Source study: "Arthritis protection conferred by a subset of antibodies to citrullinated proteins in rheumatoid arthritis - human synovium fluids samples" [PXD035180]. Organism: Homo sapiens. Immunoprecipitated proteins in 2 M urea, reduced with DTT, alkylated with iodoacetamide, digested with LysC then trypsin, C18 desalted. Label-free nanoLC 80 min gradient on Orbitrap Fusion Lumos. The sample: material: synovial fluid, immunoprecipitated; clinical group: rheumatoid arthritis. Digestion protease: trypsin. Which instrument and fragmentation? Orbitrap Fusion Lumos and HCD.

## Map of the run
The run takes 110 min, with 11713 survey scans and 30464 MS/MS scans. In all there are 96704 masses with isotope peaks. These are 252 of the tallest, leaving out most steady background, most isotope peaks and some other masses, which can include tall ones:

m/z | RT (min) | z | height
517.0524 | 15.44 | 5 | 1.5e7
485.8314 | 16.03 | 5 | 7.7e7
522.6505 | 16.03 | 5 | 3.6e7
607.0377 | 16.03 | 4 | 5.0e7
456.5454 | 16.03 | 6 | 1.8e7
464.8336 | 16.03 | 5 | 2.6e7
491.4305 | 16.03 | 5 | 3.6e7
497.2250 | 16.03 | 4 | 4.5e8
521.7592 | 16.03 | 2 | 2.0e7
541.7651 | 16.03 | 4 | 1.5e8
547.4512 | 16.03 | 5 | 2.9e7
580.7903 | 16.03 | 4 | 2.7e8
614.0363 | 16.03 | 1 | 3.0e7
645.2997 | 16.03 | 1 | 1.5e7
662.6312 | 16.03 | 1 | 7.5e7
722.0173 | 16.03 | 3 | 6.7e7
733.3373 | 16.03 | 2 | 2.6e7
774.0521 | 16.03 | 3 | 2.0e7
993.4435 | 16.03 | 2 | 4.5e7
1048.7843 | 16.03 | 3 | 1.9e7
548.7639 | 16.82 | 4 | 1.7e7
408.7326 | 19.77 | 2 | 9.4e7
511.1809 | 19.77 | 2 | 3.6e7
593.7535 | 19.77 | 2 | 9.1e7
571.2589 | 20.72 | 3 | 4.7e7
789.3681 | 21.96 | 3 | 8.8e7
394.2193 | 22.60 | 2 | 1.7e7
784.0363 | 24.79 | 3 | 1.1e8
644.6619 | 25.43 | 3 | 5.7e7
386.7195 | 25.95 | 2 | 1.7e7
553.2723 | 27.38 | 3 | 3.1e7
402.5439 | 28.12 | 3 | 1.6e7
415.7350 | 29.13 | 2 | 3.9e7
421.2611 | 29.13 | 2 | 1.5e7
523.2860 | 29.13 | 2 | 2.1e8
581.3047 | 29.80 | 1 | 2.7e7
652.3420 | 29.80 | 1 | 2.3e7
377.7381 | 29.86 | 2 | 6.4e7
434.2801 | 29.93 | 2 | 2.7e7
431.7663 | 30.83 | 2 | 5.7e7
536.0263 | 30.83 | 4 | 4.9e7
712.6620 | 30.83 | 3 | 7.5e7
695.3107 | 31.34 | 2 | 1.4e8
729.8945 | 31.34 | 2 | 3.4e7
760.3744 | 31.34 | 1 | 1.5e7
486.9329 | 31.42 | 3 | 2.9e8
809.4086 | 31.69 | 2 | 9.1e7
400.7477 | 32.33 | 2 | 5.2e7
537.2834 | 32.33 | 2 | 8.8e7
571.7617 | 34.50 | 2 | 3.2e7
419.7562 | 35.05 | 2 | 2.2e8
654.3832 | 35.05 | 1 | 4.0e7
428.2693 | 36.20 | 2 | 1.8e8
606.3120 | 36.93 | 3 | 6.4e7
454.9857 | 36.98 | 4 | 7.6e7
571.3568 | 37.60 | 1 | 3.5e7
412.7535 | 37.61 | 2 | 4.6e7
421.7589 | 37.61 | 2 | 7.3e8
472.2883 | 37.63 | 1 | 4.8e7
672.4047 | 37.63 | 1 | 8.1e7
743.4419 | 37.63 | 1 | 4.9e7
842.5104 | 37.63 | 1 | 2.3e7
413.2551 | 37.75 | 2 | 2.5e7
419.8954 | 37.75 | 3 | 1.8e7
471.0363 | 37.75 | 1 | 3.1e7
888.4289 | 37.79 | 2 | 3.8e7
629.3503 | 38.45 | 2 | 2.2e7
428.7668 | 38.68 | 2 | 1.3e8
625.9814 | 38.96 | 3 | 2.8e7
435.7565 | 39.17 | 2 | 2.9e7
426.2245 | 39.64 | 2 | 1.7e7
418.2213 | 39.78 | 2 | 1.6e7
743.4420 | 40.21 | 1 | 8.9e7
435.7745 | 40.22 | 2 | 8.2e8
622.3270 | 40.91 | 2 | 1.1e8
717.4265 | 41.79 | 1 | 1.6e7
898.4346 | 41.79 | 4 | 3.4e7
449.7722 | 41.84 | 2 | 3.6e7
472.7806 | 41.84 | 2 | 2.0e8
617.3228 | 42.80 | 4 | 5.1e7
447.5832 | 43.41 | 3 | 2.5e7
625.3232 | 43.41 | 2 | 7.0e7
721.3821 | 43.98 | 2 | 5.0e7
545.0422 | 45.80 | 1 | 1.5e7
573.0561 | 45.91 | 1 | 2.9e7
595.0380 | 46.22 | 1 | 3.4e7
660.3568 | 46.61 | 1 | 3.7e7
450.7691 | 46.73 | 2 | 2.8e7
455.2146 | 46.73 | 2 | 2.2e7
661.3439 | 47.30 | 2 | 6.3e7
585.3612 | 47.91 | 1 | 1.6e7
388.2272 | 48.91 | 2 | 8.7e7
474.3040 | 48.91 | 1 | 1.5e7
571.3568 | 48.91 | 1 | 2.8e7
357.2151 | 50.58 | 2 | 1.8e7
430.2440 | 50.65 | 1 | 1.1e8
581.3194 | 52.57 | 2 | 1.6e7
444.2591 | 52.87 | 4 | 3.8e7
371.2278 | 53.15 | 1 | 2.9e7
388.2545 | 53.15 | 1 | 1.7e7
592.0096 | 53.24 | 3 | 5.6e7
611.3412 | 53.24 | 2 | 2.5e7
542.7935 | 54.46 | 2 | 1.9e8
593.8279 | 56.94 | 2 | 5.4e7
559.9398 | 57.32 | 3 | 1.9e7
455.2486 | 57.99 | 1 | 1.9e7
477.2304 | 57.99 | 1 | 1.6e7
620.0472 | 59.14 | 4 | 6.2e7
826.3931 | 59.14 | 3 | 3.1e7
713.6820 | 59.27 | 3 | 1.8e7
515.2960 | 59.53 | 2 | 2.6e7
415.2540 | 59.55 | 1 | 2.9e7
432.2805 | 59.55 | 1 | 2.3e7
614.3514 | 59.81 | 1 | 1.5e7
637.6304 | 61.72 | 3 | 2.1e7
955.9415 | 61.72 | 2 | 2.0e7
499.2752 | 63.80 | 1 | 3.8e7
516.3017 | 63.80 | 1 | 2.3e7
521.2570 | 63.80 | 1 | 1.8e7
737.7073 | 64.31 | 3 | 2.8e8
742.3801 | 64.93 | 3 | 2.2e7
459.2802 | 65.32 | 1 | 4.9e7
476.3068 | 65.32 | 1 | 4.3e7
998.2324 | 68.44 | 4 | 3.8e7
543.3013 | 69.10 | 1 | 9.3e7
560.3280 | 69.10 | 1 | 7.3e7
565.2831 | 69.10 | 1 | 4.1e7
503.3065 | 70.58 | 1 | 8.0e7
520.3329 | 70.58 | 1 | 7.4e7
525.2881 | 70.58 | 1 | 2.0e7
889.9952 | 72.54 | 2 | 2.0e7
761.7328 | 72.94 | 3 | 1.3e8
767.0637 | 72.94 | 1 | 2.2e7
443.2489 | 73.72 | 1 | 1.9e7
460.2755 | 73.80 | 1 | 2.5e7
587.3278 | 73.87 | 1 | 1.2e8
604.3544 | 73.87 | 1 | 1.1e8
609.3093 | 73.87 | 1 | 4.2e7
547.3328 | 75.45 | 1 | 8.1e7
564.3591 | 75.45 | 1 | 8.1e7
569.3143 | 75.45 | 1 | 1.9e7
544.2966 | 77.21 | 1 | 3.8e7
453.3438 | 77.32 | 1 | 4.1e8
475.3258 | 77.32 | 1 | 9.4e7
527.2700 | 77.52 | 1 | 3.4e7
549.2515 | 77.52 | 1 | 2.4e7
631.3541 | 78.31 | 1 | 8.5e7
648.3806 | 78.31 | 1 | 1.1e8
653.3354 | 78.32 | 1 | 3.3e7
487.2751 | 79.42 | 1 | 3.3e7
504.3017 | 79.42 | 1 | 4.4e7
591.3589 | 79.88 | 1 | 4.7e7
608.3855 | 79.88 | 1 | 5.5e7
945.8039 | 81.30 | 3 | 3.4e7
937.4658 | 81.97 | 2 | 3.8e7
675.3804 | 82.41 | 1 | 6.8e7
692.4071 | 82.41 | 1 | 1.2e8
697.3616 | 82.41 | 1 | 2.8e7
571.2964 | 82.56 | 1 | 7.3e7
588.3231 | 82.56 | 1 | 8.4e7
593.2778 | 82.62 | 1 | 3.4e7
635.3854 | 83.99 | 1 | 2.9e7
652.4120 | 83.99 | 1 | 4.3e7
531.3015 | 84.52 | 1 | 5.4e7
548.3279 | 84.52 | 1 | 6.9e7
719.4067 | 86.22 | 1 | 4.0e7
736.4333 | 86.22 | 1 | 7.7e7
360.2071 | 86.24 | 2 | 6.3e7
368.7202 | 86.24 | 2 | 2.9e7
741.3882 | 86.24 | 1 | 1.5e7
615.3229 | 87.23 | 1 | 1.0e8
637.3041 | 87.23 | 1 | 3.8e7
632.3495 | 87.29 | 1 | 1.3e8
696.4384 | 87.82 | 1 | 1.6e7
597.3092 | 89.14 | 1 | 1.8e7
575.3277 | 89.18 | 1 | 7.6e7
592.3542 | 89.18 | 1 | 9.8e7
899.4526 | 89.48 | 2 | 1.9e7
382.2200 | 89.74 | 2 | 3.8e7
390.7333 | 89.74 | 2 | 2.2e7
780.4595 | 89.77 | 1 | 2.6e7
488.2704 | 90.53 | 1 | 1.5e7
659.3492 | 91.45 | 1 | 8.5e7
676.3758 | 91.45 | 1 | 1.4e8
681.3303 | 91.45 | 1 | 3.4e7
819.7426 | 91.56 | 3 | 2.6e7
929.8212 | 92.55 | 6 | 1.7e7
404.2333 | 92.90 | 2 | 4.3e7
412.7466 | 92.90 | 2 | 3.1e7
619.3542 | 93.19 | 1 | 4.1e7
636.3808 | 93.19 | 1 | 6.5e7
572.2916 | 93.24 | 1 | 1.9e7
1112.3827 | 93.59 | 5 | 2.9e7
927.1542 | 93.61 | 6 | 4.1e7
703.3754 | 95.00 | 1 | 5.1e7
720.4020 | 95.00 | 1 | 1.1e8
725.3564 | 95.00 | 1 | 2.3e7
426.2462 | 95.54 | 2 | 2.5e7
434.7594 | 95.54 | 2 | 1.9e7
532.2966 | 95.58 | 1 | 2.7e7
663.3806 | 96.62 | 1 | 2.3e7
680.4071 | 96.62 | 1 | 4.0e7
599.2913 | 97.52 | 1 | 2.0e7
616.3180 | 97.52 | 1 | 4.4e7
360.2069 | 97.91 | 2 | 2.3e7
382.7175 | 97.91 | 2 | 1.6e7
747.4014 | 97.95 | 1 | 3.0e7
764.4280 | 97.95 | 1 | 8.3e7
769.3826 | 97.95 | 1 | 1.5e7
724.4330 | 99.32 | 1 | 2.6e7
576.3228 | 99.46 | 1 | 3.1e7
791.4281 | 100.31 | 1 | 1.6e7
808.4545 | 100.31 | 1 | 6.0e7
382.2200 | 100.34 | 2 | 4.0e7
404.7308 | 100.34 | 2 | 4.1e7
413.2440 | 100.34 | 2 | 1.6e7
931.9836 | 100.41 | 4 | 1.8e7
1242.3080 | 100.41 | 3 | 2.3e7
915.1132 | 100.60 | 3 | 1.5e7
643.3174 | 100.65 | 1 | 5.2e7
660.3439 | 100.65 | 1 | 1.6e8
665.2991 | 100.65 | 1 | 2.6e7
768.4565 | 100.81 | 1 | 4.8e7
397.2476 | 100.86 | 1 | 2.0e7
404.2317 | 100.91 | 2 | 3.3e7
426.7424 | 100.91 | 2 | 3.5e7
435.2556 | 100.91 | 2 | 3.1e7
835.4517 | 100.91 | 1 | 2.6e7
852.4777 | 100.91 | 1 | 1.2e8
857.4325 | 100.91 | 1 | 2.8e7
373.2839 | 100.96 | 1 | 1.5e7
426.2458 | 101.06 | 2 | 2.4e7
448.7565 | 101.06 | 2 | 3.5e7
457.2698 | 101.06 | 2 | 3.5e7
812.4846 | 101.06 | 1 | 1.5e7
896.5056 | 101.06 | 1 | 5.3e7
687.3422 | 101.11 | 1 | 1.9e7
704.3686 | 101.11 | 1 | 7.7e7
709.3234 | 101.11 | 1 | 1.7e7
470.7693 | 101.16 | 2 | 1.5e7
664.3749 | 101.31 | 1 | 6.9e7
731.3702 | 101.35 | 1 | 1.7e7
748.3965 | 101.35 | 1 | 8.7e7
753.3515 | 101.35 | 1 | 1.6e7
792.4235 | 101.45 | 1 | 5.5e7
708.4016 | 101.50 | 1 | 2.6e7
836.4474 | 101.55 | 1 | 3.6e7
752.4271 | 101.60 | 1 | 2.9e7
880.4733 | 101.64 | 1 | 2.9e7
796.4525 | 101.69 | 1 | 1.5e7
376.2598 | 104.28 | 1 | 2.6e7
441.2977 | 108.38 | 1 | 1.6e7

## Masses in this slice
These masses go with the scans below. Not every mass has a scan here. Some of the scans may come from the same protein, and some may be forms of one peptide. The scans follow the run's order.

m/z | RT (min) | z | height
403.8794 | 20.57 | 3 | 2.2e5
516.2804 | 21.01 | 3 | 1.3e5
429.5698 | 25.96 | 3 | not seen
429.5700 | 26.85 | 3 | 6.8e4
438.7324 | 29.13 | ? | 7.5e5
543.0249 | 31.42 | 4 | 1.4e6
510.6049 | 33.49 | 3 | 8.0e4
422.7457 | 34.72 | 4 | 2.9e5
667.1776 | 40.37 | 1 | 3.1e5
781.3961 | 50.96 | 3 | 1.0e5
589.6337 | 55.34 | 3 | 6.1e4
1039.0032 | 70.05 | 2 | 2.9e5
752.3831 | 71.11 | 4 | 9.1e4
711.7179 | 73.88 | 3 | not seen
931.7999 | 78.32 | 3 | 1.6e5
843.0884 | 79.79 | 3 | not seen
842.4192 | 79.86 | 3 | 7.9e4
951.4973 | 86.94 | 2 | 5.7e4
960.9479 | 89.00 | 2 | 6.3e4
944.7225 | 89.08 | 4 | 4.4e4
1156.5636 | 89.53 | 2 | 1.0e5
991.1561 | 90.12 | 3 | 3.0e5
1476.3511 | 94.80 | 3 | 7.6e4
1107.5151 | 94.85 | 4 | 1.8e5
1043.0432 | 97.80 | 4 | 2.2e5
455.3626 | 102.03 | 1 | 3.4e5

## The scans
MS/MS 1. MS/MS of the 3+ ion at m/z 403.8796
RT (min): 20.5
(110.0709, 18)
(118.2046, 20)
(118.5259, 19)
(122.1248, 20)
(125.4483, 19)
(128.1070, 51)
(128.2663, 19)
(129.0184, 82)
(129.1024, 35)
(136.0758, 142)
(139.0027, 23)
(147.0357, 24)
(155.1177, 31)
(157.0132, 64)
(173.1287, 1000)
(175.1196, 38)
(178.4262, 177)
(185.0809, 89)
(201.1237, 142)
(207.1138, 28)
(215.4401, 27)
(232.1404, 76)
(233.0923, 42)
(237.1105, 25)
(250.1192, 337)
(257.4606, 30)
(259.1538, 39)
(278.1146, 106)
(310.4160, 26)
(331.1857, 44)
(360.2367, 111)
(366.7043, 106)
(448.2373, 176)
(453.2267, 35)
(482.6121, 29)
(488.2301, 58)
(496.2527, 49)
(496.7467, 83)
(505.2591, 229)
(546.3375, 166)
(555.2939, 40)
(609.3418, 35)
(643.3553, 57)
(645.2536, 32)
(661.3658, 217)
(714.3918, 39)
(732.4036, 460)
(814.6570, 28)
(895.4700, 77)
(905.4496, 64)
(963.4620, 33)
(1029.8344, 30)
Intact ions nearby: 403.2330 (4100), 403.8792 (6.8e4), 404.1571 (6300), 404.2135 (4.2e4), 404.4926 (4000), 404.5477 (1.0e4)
Peptide: GSIGYADSVKGR (prob. 99%)
Protein: Immunoglobulin heavy variable 3-9 (IGHV3-9, P01782)
Explained peaks: 175.1196 y1, 232.1404 y2, 360.2367 y3, 546.3375 y5, 661.3658 y6, 331.1857 y6^2+, 732.4036 y7, 366.7043 y7^2+, 895.4700 y8, 448.2373 y8^2+, 643.3553 y6-H2O, 714.3918 y7-H2O, 136.0758 imm(Y)

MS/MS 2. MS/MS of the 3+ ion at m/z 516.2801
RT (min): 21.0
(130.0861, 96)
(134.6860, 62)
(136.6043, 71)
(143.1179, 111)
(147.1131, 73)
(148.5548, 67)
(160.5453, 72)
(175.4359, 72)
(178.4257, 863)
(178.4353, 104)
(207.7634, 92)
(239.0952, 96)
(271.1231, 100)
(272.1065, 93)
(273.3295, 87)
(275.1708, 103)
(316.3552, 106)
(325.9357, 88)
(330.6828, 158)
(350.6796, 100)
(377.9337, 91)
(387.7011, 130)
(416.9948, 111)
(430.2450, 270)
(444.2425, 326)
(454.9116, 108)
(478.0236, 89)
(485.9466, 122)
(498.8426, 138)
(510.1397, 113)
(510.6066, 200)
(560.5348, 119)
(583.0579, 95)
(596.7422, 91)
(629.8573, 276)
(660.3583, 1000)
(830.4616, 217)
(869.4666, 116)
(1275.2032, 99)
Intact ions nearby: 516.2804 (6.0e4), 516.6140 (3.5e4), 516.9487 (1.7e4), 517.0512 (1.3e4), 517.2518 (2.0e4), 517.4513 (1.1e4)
Peptide: C[Carbamidomethyl]KVSNKGLPSSIEK (prob. 90%)
Protein: Immunoglobulin heavy constant gamma 4 (IGHG4, P01861)
Explained peaks: 147.1131 y1, 660.3583 y6, 330.6828 y6^2+, 830.4616 y8, 629.8573 y12^2+, 387.7011 b7^2+, 444.2425 b8^2+, 130.0861 y1-NH3, 271.1231 b2-H2O, 272.1065 b2-NH3, 350.6796 b6-NH3^2+, 869.4666 b8-H2O, 510.6066 prec-NH3^3+

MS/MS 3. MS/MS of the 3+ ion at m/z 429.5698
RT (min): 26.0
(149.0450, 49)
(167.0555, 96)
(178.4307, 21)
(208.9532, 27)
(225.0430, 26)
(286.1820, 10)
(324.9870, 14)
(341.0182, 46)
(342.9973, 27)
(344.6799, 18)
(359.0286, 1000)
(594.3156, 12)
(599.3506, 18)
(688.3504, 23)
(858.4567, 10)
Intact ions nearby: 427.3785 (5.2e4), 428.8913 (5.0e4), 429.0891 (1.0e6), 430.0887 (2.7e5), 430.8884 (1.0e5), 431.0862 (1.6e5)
Peptide: VSNKGLPSS[Formyl]IEK (prob. 20%); else VSNKGLPS[Formyl]SIEK (prob. 20%)
The peaks do not settle the modification site.
Protein: Immunoglobulin heavy constant gamma 4 (IGHG4, P01861), if the peptide is right
Explained peaks (top candidate): 688.3504 y6, 344.6799 y6^2+, 858.4567 y8, 594.3156 y11^2+, 599.3506 b6

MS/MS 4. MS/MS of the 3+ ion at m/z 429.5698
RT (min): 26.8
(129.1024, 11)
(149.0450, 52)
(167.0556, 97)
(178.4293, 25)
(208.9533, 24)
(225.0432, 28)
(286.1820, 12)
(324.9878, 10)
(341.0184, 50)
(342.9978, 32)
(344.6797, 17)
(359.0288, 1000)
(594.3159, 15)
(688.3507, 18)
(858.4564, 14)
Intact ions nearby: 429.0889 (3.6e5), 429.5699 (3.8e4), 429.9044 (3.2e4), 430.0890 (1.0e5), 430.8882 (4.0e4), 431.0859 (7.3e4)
Peptide: VSNKGLPS[Formyl]SIEK (prob. 20%); else VSNKGLPSS[Formyl]IEK (prob. 20%)
The peaks do not settle the modification site.
Protein: Immunoglobulin heavy constant gamma 4 (IGHG4, P01861), if the peptide is right
Explained peaks (top candidate): 688.3507 y6, 344.6797 y6^2+, 858.4564 y8, 594.3159 y11^2+, 129.1024 y1-H2O

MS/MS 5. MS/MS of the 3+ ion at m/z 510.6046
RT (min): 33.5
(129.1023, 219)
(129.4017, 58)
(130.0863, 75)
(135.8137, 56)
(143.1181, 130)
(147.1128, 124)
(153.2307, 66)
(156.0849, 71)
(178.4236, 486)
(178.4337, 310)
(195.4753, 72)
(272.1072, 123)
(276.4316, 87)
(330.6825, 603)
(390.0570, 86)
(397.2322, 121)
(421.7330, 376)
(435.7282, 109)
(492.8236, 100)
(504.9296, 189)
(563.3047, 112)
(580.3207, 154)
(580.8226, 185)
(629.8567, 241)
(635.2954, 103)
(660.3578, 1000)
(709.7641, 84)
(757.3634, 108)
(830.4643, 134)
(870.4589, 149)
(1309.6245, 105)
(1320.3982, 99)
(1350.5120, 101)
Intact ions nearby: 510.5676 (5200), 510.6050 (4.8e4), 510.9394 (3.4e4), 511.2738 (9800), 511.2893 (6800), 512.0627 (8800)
Compared with scan 2, this peptide measures about 17.03 Da lighter. Shared peaks include that scan's y1, y6, y6^2+, y8 and y12^2+. Moved by the same mass, divided by the ion's charge: scan 2's b8^2+ to 435.7282.
Peptide: C[Pyro-carbamidomethyl]KVSNKGLPSSIEK (prob. 75%)
Protein: Immunoglobulin heavy constant gamma 4 (IGHG4, P01861), if the peptide is right
Explained peaks: 147.1128 y1, 563.3047 y5, 660.3578 y6, 330.6825 y6^2+, 830.4643 y8, 580.3207 y11^2+, 629.8567 y12^2+, 272.1072 b2, 757.3634 b7, 870.4589 b8, 435.7282 b8^2+, 129.1023 y1-H2O, 130.0863 y1-NH3, 504.9296 prec-NH3^3+, 580.8226 y11^2+ iso1

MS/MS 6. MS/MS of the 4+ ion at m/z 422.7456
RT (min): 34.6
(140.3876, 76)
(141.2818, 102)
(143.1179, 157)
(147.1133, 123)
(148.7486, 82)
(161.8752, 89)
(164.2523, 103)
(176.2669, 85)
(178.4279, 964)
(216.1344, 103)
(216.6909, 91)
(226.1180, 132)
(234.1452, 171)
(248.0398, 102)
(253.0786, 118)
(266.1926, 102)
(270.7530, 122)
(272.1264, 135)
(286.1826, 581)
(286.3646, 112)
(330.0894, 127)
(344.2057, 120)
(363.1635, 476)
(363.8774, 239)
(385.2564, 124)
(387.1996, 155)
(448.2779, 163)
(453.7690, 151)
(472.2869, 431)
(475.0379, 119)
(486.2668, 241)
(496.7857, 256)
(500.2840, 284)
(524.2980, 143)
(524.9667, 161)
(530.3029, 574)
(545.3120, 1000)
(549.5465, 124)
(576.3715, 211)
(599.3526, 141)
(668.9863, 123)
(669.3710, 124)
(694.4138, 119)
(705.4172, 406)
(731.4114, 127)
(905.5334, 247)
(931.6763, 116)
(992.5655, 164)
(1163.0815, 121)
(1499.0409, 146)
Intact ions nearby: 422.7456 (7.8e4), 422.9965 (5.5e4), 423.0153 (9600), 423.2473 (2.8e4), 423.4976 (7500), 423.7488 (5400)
Peptide: VSNKGLPSSIEKTISK (prob. 99%)
Protein: Immunoglobulin heavy constant gamma 4 (IGHG4, P01861)
Explained peaks: 147.1133 y1, 234.1452 y2, 448.2779 y4, 576.3715 y5, 705.4172 y6, 905.5334 y8, 992.5655 y9, 496.7857 y9^2+, 545.3120 y10^2+, 363.8774 y10^3+, 694.4138 y13^2+, 530.3029 y15^3+, 486.2668 b5, 599.3526 b6, 216.1344 y2-H2O, 344.2057 y6-H2O^2+, 272.1264 internal PSS, 387.1996 internal SNKG

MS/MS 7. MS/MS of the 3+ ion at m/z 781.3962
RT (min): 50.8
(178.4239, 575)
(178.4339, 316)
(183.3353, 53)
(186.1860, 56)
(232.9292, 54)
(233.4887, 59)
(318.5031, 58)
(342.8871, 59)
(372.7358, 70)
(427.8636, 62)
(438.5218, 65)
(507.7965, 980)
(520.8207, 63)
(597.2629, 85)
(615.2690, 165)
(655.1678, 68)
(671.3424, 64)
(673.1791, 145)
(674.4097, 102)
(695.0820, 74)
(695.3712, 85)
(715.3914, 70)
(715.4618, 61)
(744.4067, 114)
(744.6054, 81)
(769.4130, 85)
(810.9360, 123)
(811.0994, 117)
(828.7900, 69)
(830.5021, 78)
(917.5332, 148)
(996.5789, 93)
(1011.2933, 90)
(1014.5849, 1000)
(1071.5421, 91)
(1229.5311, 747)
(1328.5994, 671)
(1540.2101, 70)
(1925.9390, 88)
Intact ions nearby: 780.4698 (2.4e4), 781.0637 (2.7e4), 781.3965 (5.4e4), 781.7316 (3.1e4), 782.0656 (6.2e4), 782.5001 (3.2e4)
Peptide: VTTVASHTS[Formyl]DSDVPSGVTEVVVK (prob. 10%); else VTTVAS[Formyl]HTSDSDVPSGVTEVVVK (prob. 10%); else VTTVASHTSDS[Formyl]DVPSGVTEVVVK (prob. 10%)
The peaks do not settle the modification site.
Protein: Clusterin (CLU, P10909), if the peptide is right
Explained peaks (top candidate): 674.4097 y6, 830.5021 y8, 917.5332 y9, 1014.5849 y10, 507.7965 y10^2+, 1071.5421 y21^2+, 1229.5311 b12, 615.2690 b12^2+, 1328.5994 b13, 996.5789 y10-H2O

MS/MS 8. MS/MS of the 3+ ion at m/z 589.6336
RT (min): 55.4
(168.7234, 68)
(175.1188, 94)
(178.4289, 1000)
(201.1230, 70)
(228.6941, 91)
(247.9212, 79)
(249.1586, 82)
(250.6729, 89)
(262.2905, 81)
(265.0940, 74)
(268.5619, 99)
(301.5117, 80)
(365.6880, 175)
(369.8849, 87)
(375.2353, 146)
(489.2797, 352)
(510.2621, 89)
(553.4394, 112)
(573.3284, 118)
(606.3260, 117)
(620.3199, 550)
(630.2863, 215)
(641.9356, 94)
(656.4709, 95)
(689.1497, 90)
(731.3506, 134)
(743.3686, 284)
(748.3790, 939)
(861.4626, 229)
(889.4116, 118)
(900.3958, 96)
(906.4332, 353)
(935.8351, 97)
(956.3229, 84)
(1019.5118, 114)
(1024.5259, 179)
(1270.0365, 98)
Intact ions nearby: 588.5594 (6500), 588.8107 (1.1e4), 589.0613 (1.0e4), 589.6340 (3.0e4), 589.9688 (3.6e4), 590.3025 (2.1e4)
Peptide: DNAKNSLYLQMNSLR (prob. 99%)
Protein: Immunoglobulin heavy variable 3-9 (IGHV3-9, P01782) (or a close relative)
Explained peaks: 175.1188 y1, 375.2353 y3, 489.2797 y4, 620.3199 y5, 748.3790 y6, 861.4626 y7, 1024.5259 y8, 630.2863 b6, 743.3686 b7, 906.4332 b8, 1019.5118 b9, 510.2621 b9^2+, 731.3506 y6-NH3, 365.6880 y6-H2O^2+, 889.4116 b8-NH3, 201.1230 internal SL

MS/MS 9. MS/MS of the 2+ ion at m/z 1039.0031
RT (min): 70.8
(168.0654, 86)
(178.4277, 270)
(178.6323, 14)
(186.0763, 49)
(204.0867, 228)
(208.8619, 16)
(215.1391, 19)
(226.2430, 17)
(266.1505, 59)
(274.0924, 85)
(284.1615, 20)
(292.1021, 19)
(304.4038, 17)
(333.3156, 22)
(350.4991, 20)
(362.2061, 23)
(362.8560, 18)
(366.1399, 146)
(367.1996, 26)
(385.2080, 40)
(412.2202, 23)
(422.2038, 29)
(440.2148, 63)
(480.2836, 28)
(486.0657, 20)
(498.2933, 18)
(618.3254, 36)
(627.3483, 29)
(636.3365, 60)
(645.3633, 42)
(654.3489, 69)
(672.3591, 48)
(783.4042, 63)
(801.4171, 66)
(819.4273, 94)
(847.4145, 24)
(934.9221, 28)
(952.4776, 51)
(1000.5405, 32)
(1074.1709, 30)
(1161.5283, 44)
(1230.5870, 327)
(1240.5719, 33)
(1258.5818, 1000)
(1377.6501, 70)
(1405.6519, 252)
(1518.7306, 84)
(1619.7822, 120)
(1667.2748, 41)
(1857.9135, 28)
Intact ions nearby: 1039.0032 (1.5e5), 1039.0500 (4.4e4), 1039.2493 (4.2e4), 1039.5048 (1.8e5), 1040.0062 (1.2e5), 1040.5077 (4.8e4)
Peptide: SSPSVTLFPPS[Formyl]SEELETNK (prob. 20%); else SSPSVTLFPPSS[Formyl]EELETNK (prob. 20%)
The peaks do not settle the modification site.
Explained peaks (top candidate): 362.2061 y3, 1161.5283 y10, 1258.5818 y11, 1405.6519 y12, 1518.7306 y13, 1619.7822 y14, 672.3591 b7, 819.4273 b8, 1240.5719 y11-H2O, 440.2148 b5-H2O, 654.3489 b7-H2O, 801.4171 b8-H2O, 215.1391 internal TL, 266.1505 internal PSV-H2O, 284.1615 internal PSV, 385.2080 internal PSVT, 498.2933 internal PSVTL, 645.3633 internal PSVTLF

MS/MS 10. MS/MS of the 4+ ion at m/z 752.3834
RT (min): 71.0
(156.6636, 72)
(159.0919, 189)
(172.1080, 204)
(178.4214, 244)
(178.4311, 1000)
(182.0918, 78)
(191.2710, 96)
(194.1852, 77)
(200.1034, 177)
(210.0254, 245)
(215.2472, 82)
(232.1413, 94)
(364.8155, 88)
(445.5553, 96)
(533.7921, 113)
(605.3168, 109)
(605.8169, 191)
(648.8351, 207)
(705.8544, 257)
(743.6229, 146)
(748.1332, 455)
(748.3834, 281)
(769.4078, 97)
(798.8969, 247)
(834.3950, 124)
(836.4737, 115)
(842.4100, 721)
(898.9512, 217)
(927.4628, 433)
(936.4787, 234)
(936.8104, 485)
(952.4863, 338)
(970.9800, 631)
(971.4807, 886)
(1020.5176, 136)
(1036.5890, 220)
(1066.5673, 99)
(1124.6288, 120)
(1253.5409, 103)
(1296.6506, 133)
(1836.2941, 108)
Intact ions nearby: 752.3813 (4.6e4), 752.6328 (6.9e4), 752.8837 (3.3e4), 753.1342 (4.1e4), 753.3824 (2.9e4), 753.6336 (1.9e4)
Peptide: QAPGKGLEWVSGISWNSGSIGYADSVKGR (prob. 90%)
Protein: Immunoglobulin heavy variable 3-9 (IGHV3-9, P01782)
Explained peaks: 232.1413 y2, 952.4863 y9, 605.3168 y12^2+, 1296.6506 y13, 648.8351 y13^2+, 705.8544 y14^2+, 842.4100 y16^2+, 898.9512 y17^2+, 927.4628 y18^2+, 970.9800 y19^2+, 1020.5176 y20^2+, 936.4787 y27^3+, 200.1034 b2, 1066.5673 b10, 533.7921 b10^2+, 605.8169 b12^2+, 971.4807 b19^2+, 182.0918 b2-H2O, 172.1080 a2, 748.1332 prec-NH3^4+, 159.0919 imm(W), 748.3834 prec-NH3^4+ iso1, 936.8104 y27^3+ iso1

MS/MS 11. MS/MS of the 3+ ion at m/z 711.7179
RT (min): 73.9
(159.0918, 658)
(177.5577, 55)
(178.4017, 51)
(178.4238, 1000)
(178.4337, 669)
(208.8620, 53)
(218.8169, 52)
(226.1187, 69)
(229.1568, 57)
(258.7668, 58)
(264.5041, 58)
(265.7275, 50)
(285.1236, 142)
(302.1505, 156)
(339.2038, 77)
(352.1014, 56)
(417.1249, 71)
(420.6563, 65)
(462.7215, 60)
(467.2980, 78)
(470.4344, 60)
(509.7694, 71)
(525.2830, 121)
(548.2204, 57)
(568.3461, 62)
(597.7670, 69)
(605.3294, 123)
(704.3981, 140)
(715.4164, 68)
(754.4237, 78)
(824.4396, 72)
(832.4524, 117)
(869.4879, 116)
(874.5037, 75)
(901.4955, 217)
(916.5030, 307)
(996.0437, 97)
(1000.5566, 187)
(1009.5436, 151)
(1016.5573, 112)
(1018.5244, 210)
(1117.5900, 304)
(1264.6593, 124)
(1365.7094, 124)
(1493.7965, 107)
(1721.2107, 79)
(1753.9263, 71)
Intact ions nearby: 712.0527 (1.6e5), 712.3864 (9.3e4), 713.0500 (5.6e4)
Peptide: ALKYEVQGEVFTKPQLWP (prob. 99%)
Protein: C-reactive protein (CRP, P02741)
Explained peaks: 302.1505 y2, 869.4879 y7, 1016.5573 y8, 605.3294 b5, 704.3981 b6, 832.4524 b7, 1018.5244 b9, 509.7694 b9^2+, 1117.5900 b10, 1264.6593 b11, 1365.7094 b12, 1493.7965 b13, 916.5030 b16^2+, 1009.5436 b17^2+, 525.2830 y4-H2O, 226.1187 internal PQ, 339.2038 internal PQL, 467.2980 internal KPQL, 159.0918 imm(W)

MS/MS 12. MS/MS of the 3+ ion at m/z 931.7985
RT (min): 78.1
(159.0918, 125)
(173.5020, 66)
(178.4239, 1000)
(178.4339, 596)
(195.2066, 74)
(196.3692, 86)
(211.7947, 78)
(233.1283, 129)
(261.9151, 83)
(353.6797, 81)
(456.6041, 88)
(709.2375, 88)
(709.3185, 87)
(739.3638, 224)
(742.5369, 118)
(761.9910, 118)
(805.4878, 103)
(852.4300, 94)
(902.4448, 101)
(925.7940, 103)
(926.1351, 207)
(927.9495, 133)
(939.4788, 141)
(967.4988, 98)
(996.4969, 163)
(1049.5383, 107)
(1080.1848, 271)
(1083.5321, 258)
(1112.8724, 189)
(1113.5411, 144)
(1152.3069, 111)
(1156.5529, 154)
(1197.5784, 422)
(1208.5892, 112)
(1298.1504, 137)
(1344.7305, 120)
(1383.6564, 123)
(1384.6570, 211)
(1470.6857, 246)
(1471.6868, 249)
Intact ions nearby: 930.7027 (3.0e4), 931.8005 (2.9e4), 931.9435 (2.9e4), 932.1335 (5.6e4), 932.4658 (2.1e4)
Peptide: QAPGKGLEWVSGISWNSGSIGYADSVK (prob. 90%)
Protein: Immunoglobulin heavy variable 3-9 (IGHV3-9, P01782)
Explained peaks: 739.3638 y7, 939.4788 y9, 996.4969 y10, 1083.5321 y11, 1197.5784 y12, 1383.6564 y13, 1470.6857 y14, 1156.5529 y22^2+, 967.4988 b9, 927.9495 b18^2+, 233.1283 b5-NH3^2+, 1049.5383 b10-NH3, 925.7940 prec-H2O^3+, 926.1351 prec-NH3^3+, 159.0918 imm(W), 1471.6868 y14 iso1

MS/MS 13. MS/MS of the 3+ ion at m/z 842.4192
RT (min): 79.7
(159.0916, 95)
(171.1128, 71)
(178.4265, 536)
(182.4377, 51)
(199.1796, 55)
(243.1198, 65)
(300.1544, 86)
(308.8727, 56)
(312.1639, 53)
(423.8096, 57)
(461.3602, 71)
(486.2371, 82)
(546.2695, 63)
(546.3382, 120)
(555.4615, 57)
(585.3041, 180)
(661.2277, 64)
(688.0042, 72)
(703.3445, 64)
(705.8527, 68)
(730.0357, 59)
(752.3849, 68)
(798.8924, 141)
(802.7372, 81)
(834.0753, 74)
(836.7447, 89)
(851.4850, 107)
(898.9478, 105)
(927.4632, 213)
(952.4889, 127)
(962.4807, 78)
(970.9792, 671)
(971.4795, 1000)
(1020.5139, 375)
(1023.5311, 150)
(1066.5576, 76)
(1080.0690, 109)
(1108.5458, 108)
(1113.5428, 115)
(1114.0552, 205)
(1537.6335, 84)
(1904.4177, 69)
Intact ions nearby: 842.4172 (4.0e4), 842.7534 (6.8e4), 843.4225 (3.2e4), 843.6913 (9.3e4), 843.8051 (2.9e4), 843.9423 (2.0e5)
Compared with scan 10, this peptide measures about 481.27 Da lighter. Recurring here: that scan's y9, y14^2+, y17^2+, y18^2+, y19^2+ and y20^2+. Moved by the same mass: that scan's b10 to 585.3041 (b5 here).
Peptide: GLEWVSGISWNSGSIGYADSVKGR (prob. 90%)
Protein: Immunoglobulin heavy variable 3-9 (IGHV3-9, P01782)
Explained peaks: 546.3382 y5, 952.4889 y9, 705.8527 y14^2+, 798.8924 y15^2+, 898.9478 y17^2+, 927.4632 y18^2+, 970.9792 y19^2+, 1020.5139 y20^2+, 1113.5428 y21^2+, 171.1128 b2, 300.1544 b3, 486.2371 b4, 585.3041 b5, 836.7447 prec-NH3^3+, 159.0916 imm(W), 971.4795 y19^2+ iso1

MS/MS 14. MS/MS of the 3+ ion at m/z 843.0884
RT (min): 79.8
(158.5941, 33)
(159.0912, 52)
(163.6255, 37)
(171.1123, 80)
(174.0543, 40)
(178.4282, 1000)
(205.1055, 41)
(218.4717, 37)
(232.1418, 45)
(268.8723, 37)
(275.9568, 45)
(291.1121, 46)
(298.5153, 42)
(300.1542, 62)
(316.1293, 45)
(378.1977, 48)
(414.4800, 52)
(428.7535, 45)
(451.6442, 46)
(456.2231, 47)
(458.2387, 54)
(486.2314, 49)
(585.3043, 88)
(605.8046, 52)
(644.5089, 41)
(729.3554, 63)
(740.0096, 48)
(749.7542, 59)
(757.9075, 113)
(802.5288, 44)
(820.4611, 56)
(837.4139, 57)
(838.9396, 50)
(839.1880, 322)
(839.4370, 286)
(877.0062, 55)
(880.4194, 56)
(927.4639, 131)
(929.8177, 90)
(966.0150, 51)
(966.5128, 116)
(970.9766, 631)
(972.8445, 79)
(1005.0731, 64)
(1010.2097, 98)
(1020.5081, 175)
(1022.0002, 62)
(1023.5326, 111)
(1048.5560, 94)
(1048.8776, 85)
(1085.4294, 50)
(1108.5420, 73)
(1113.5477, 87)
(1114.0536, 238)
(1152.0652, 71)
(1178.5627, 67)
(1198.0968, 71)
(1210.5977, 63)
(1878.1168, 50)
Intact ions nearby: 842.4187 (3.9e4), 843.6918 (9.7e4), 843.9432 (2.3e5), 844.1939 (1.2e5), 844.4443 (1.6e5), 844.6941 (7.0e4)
Peptide: GLEWVSGISWNSGSIGYADSVKGR as its M+2 isotope (prob. 90%)
Protein: Immunoglobulin heavy variable 3-9 (IGHV3-9, P01782)
Explained peaks: 232.1418 y2, 927.4639 y18^2+, 970.9766 y19^2+, 1020.5081 y20^2+, 1113.5477 y21^2+, 171.1123 b2, 300.1542 b3, 486.2314 b4, 585.3043 b5, 729.3554 b7, 458.2387 a4, 159.0912 imm(W), 1114.0536 y21^2+ iso1

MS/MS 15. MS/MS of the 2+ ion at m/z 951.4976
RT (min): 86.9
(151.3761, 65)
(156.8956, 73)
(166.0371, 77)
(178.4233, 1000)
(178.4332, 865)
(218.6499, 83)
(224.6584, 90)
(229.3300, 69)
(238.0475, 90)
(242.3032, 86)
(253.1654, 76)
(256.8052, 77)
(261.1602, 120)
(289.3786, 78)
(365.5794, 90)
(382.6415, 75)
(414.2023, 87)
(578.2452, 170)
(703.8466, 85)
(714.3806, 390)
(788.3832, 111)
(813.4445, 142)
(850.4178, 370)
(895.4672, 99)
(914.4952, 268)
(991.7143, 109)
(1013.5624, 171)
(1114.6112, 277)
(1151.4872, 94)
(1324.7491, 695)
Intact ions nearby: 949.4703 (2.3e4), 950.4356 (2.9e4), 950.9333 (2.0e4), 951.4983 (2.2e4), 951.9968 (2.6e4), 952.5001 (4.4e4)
Peptide: LFDSDPITVTVPVEVS[Formyl]R (prob. 35%)
Protein: Clusterin (CLU, P10909), if the peptide is right
Explained peaks: 714.3806 y6, 813.4445 y7, 914.4952 y8, 1013.5624 y9, 1114.6112 y10, 1324.7491 y12, 261.1602 b2, 578.2452 b5, 788.3832 b7

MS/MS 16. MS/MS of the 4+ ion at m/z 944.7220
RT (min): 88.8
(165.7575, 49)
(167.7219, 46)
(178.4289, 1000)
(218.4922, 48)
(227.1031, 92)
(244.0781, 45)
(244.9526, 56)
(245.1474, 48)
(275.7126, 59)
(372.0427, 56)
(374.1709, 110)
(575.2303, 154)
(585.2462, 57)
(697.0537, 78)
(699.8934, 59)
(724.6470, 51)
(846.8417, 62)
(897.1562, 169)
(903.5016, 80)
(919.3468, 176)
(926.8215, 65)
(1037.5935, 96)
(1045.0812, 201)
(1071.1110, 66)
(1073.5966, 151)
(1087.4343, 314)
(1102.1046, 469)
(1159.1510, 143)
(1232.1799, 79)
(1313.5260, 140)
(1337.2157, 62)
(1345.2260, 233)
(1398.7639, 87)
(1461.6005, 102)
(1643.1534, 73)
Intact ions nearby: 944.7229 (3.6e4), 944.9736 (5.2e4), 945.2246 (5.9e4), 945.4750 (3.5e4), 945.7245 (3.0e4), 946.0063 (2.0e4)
Peptide: YGPPC[Carbamidomethyl]PSC[Carbamidomethyl]PAPEFLGGPSVFLFPPKPKDTLM[Oxidation]ISR (prob. 90%)
Protein: Immunoglobulin heavy constant gamma 4 (IGHG4, P01861)
Explained peaks: 1398.7639 y12, 699.8934 y12^2+, 903.5016 y15^2+, 1045.0812 y18^2+, 697.0537 y18^3+, 1073.5966 y19^2+, 1102.1046 y20^2+, 1232.1799 y22^2+, 1345.2260 y24^2+, 897.1562 y24^3+, 575.2303 b5, 919.3468 b8, 1087.4343 b10, 1313.5260 b12, 227.1031 internal PE, 374.1709 internal PEF

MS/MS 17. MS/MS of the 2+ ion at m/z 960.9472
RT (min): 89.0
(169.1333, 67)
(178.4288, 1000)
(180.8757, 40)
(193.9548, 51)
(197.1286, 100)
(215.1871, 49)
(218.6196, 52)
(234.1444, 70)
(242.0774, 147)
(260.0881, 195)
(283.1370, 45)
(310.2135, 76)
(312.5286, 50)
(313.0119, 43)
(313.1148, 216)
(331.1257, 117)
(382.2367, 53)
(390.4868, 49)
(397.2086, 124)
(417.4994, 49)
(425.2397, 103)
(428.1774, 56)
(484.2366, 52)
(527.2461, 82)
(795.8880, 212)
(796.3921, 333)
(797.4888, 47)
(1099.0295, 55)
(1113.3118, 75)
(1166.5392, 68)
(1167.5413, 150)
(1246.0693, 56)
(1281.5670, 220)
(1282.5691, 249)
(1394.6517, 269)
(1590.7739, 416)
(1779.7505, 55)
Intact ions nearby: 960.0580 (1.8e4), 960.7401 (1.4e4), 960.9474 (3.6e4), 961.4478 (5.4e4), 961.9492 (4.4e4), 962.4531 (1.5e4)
Peptide: [Carbamyl]-DTAPVLDSDGSYFIYSK (prob. 85%)
Explained peaks: 234.1444 y2, 397.2086 y3, 1166.5392 y10, 1281.5670 y11, 1394.6517 y12, 1590.7739 y14, 795.8880 y14^2+, 260.0881 b2, 331.1257 b3, 428.1774 b4, 527.2461 b5, 242.0774 b2-H2O, 313.1148 b3-H2O, 169.1333 internal PV-CO, 197.1286 internal PV, 310.2135 internal PVL, 425.2397 internal PVLD, 796.3921 y14^2+ iso1, 1282.5691 y11 iso1

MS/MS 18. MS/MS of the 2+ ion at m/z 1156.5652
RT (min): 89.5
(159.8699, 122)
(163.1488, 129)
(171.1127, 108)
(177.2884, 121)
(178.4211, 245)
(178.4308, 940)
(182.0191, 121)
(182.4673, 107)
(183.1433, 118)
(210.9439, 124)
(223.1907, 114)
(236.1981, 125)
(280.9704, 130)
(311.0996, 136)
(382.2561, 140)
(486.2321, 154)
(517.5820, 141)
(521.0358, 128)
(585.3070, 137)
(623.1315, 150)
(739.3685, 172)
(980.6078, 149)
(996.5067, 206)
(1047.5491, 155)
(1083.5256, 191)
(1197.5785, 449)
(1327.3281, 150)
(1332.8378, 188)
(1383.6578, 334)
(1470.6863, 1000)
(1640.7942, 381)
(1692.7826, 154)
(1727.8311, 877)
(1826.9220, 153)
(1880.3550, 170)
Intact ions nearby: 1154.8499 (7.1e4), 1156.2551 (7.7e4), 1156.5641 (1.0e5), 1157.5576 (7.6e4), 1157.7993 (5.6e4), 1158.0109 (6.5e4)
Relative to scan 13, this peptide measures about 213.12 Da lighter. Shared peaks include scan 13's b2, b4 and b5. Moved by the same mass: scan 13's y9 to 739.3685 (y7 here).
Peptide: GLEWVSGISWNSGSIGYADSVK (prob. 90%)
Protein: Immunoglobulin heavy variable 3-9 (IGHV3-9, P01782)
Explained peaks: 739.3685 y7, 996.5067 y10, 1083.5256 y11, 1197.5785 y12, 1383.6578 y13, 1470.6863 y14, 1640.7942 y16, 1727.8311 y17, 1826.9220 y18, 171.1127 b2, 486.2321 b4, 585.3070 b5

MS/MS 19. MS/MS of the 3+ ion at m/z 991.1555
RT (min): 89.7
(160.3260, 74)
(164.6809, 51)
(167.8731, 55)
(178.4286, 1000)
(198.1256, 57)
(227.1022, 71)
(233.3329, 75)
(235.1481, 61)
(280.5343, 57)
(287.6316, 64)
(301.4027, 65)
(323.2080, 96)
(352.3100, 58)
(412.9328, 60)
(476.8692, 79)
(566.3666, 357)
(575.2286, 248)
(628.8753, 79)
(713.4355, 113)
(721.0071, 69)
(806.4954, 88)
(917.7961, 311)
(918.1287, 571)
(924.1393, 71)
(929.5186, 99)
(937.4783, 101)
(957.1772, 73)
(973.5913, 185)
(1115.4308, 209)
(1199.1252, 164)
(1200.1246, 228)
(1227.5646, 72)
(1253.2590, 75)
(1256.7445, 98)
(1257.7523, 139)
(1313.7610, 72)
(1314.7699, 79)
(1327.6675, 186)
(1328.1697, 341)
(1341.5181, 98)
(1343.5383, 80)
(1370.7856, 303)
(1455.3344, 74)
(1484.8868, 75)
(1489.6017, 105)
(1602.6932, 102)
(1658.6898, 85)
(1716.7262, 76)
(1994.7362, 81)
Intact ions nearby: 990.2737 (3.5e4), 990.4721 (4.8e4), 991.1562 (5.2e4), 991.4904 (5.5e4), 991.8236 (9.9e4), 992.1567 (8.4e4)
Peptide: YGPPC[Carbamidomethyl]PS[Formyl]C[Carbamidomethyl]PAPEFLGGPSVFLFPPKPK (prob. 35%)
Protein: Immunoglobulin heavy constant gamma 4 (IGHG4, P01861), if the peptide is right
Explained peaks: 566.3666 y5, 713.4355 y6, 973.5913 y8, 1256.7445 y11, 628.8753 y11^2+, 1313.7610 y12, 1370.7856 y13, 1199.1252 y22^2+, 1327.6675 y24^2+, 917.7961 y25^3+, 575.2286 b5, 1115.4308 b10, 1341.5181 b12, 1658.6898 b15, 323.2080 internal PPK, 918.1287 y25^3+ iso1, 1257.7523 y11 iso1, 1314.7699 y12 iso1, 1328.1697 y24^2+ iso1

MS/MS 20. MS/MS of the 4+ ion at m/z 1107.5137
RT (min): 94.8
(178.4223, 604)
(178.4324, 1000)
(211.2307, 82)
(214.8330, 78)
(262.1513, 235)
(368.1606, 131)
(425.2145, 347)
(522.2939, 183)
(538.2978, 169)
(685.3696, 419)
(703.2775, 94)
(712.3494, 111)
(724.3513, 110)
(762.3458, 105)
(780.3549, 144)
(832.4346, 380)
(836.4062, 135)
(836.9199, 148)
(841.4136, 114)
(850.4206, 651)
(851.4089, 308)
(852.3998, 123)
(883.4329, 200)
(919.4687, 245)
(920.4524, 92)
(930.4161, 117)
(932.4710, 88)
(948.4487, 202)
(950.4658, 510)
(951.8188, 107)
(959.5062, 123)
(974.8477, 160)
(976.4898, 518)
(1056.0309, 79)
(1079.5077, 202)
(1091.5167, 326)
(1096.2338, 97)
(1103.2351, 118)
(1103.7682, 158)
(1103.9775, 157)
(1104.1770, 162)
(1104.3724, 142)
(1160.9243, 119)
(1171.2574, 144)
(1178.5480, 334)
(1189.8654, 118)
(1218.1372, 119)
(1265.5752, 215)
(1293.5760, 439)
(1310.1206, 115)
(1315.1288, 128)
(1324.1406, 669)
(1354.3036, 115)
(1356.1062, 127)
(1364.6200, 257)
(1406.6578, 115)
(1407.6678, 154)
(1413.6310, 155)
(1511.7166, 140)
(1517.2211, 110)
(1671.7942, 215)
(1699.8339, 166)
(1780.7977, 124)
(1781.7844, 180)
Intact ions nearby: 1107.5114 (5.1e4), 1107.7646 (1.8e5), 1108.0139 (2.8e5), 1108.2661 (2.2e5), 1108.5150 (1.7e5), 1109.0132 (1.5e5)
Peptide: GFYPSDIAVEWESNGQPENNYKTTPPVLDSDGSFFLYSR (prob. 99%)
Protein: Immunoglobulin heavy constant gamma 4 (IGHG4, P01861)
Explained peaks: 262.1513 y2, 425.2145 y3, 538.2978 y4, 685.3696 y5, 832.4346 y6, 919.4687 y7, 976.4898 y8, 1091.5167 y9, 1178.5480 y10, 1293.5760 y11, 1406.6578 y12, 1699.8339 y15, 850.4206 y15^2+, 1324.1406 y23^2+, 1517.2211 y27^2+, 368.1606 b3, 780.3549 b7, 950.4658 b9, 1079.5077 b10, 1265.5752 b11, 1780.7977 b16, 1364.6200 b24^2+, 841.4136 y15-H2O^2+, 1315.1288 y23-H2O^2+, 1407.6678 y25-H2O^2+, 762.3458 b7-H2O, 1356.1062 b24-NH3^2+, 522.2939 internal PPVLD

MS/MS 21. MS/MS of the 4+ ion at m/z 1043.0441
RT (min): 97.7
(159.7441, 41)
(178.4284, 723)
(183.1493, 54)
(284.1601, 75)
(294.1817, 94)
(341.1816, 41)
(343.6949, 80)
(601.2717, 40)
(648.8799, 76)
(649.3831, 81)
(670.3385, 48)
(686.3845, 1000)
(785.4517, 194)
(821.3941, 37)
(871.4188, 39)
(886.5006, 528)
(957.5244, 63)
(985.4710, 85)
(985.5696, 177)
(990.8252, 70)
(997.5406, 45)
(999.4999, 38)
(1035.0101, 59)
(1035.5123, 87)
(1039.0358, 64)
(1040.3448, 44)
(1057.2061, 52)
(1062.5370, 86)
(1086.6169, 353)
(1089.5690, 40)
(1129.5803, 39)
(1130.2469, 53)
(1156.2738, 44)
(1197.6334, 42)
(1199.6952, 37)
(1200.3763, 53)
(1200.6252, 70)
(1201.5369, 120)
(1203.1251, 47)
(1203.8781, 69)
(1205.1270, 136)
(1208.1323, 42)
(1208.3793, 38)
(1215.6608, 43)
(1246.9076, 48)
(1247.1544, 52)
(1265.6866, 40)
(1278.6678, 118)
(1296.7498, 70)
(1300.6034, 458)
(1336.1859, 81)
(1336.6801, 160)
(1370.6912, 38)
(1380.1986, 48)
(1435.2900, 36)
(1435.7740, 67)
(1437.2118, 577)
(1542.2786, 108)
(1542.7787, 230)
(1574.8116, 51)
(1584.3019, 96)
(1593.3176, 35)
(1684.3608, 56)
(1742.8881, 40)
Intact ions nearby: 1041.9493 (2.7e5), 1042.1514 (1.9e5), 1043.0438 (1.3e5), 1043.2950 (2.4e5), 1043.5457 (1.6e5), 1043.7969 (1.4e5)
Peptide: VTTVASHTSDSDVPSGVTEVVVKLFDSDPITVTVPVEVSR (prob. 90%)
Protein: Clusterin (CLU, P10909)
Explained peaks: 686.3845 y6, 343.6949 y6^2+, 785.4517 y7, 886.5006 y8, 985.5696 y9, 1086.6169 y10, 1199.6952 y11, 1296.7498 y12, 648.8799 y12^2+, 1435.2900 y27^2+, 1201.5369 b12, 601.2717 b12^2+, 1300.6034 b13, 871.4188 b18^2+, 985.4710 b20^2+, 1035.0101 b21^2+, 1205.1270 b24^2+, 1278.6678 b25^2+, 1336.1859 b26^2+, 1437.2118 b28^2+, 990.8252 b29^3+, 1542.2786 b30^2+, 1742.8881 y16-H2O, 284.1601 b3-H2O, 1370.6912 b27-H2O^2+, 1584.3019 b31-NH3^2+, 1684.3608 b33-NH3^2+, 341.1816 internal VPSG, 649.3831 y12^2+ iso1, 1035.5123 b21^2+ iso1, 1336.6801 b26^2+ iso1, 1542.7787 b30^2+ iso1

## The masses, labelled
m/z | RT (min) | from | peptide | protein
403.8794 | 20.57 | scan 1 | GSIGYADSVKGR | IGHV3-9
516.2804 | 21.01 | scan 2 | C[Carbamidomethyl]KVSNKGLPSSIEK | IGHG4
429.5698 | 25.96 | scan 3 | VSNKGLPSS[Formyl]IEK (only a guess) | IGHG4, if the peptide is right
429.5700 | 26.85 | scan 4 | VSNKGLPS[Formyl]SIEK (only a guess) | IGHG4, if the peptide is right
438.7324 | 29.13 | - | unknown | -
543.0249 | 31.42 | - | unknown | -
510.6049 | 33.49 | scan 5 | C[Pyro-carbamidomethyl]KVSNKGLPSSIEK (uncertain) | IGHG4, if the peptide is right
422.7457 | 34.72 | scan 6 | VSNKGLPSSIEKTISK | IGHG4
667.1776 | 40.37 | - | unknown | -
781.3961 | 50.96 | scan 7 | VTTVASHTS[Formyl]DSDVPSGVTEVVVK (only a guess) | CLU, if the peptide is right
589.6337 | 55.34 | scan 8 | DNAKNSLYLQMNSLR | IGHV3-9 (or a close relative)
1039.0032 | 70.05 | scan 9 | SSPSVTLFPPS[Formyl]SEELETNK (only a guess) | -
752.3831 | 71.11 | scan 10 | QAPGKGLEWVSGISWNSGSIGYADSVKGR | IGHV3-9
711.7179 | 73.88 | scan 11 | ALKYEVQGEVFTKPQLWP | CRP
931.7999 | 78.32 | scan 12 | QAPGKGLEWVSGISWNSGSIGYADSVK | IGHV3-9
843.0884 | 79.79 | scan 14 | GLEWVSGISWNSGSIGYADSVKGR as its M+2 isotope | IGHV3-9
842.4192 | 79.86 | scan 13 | GLEWVSGISWNSGSIGYADSVKGR | IGHV3-9
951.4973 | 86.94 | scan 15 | LFDSDPITVTVPVEVS[Formyl]R (only a guess) | CLU, if the peptide is right
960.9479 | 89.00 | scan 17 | [Carbamyl]-DTAPVLDSDGSYFIYSK | -
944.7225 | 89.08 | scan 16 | YGPPC[Carbamidomethyl]PSC[Carbamidomethyl]PAPEFLGGPSVFLFPPKPKDTLM[Oxidation]ISR | IGHG4
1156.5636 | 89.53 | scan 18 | GLEWVSGISWNSGSIGYADSVK | IGHV3-9
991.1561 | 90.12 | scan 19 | YGPPC[Carbamidomethyl]PS[Formyl]C[Carbamidomethyl]PAPEFLGGPSVFLFPPKPK (only a guess) | IGHG4, if the peptide is right
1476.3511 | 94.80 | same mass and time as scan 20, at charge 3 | GFYPSDIAVEWESNGQPENNYKTTPPVLDSDGSFFLYSR | IGHG4
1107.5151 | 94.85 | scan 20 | GFYPSDIAVEWESNGQPENNYKTTPPVLDSDGSFFLYSR | IGHG4
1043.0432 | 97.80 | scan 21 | VTTVASHTSDSDVPSGVTEVVVKLFDSDPITVTVPVEVSR | CLU
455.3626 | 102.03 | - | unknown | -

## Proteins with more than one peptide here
- Scans 1, 8, 10, 12, 13, 14 and 18: 6 peptides of Immunoglobulin heavy variable 3-9 (IGHV3-9, P01782). These scans cover residues 58-86 and 92-106 of its 118 residues. 1 of the peptides could also come from a close relative.
- Scans 2, 6, 16 and 20: 4 peptides of Immunoglobulin heavy constant gamma 4 (IGHG4, P01861). These scans cover residues 102-135, 201-218 and 251-289 of its 396 residues. Scans 3, 4, 5 and 19 may belong here too.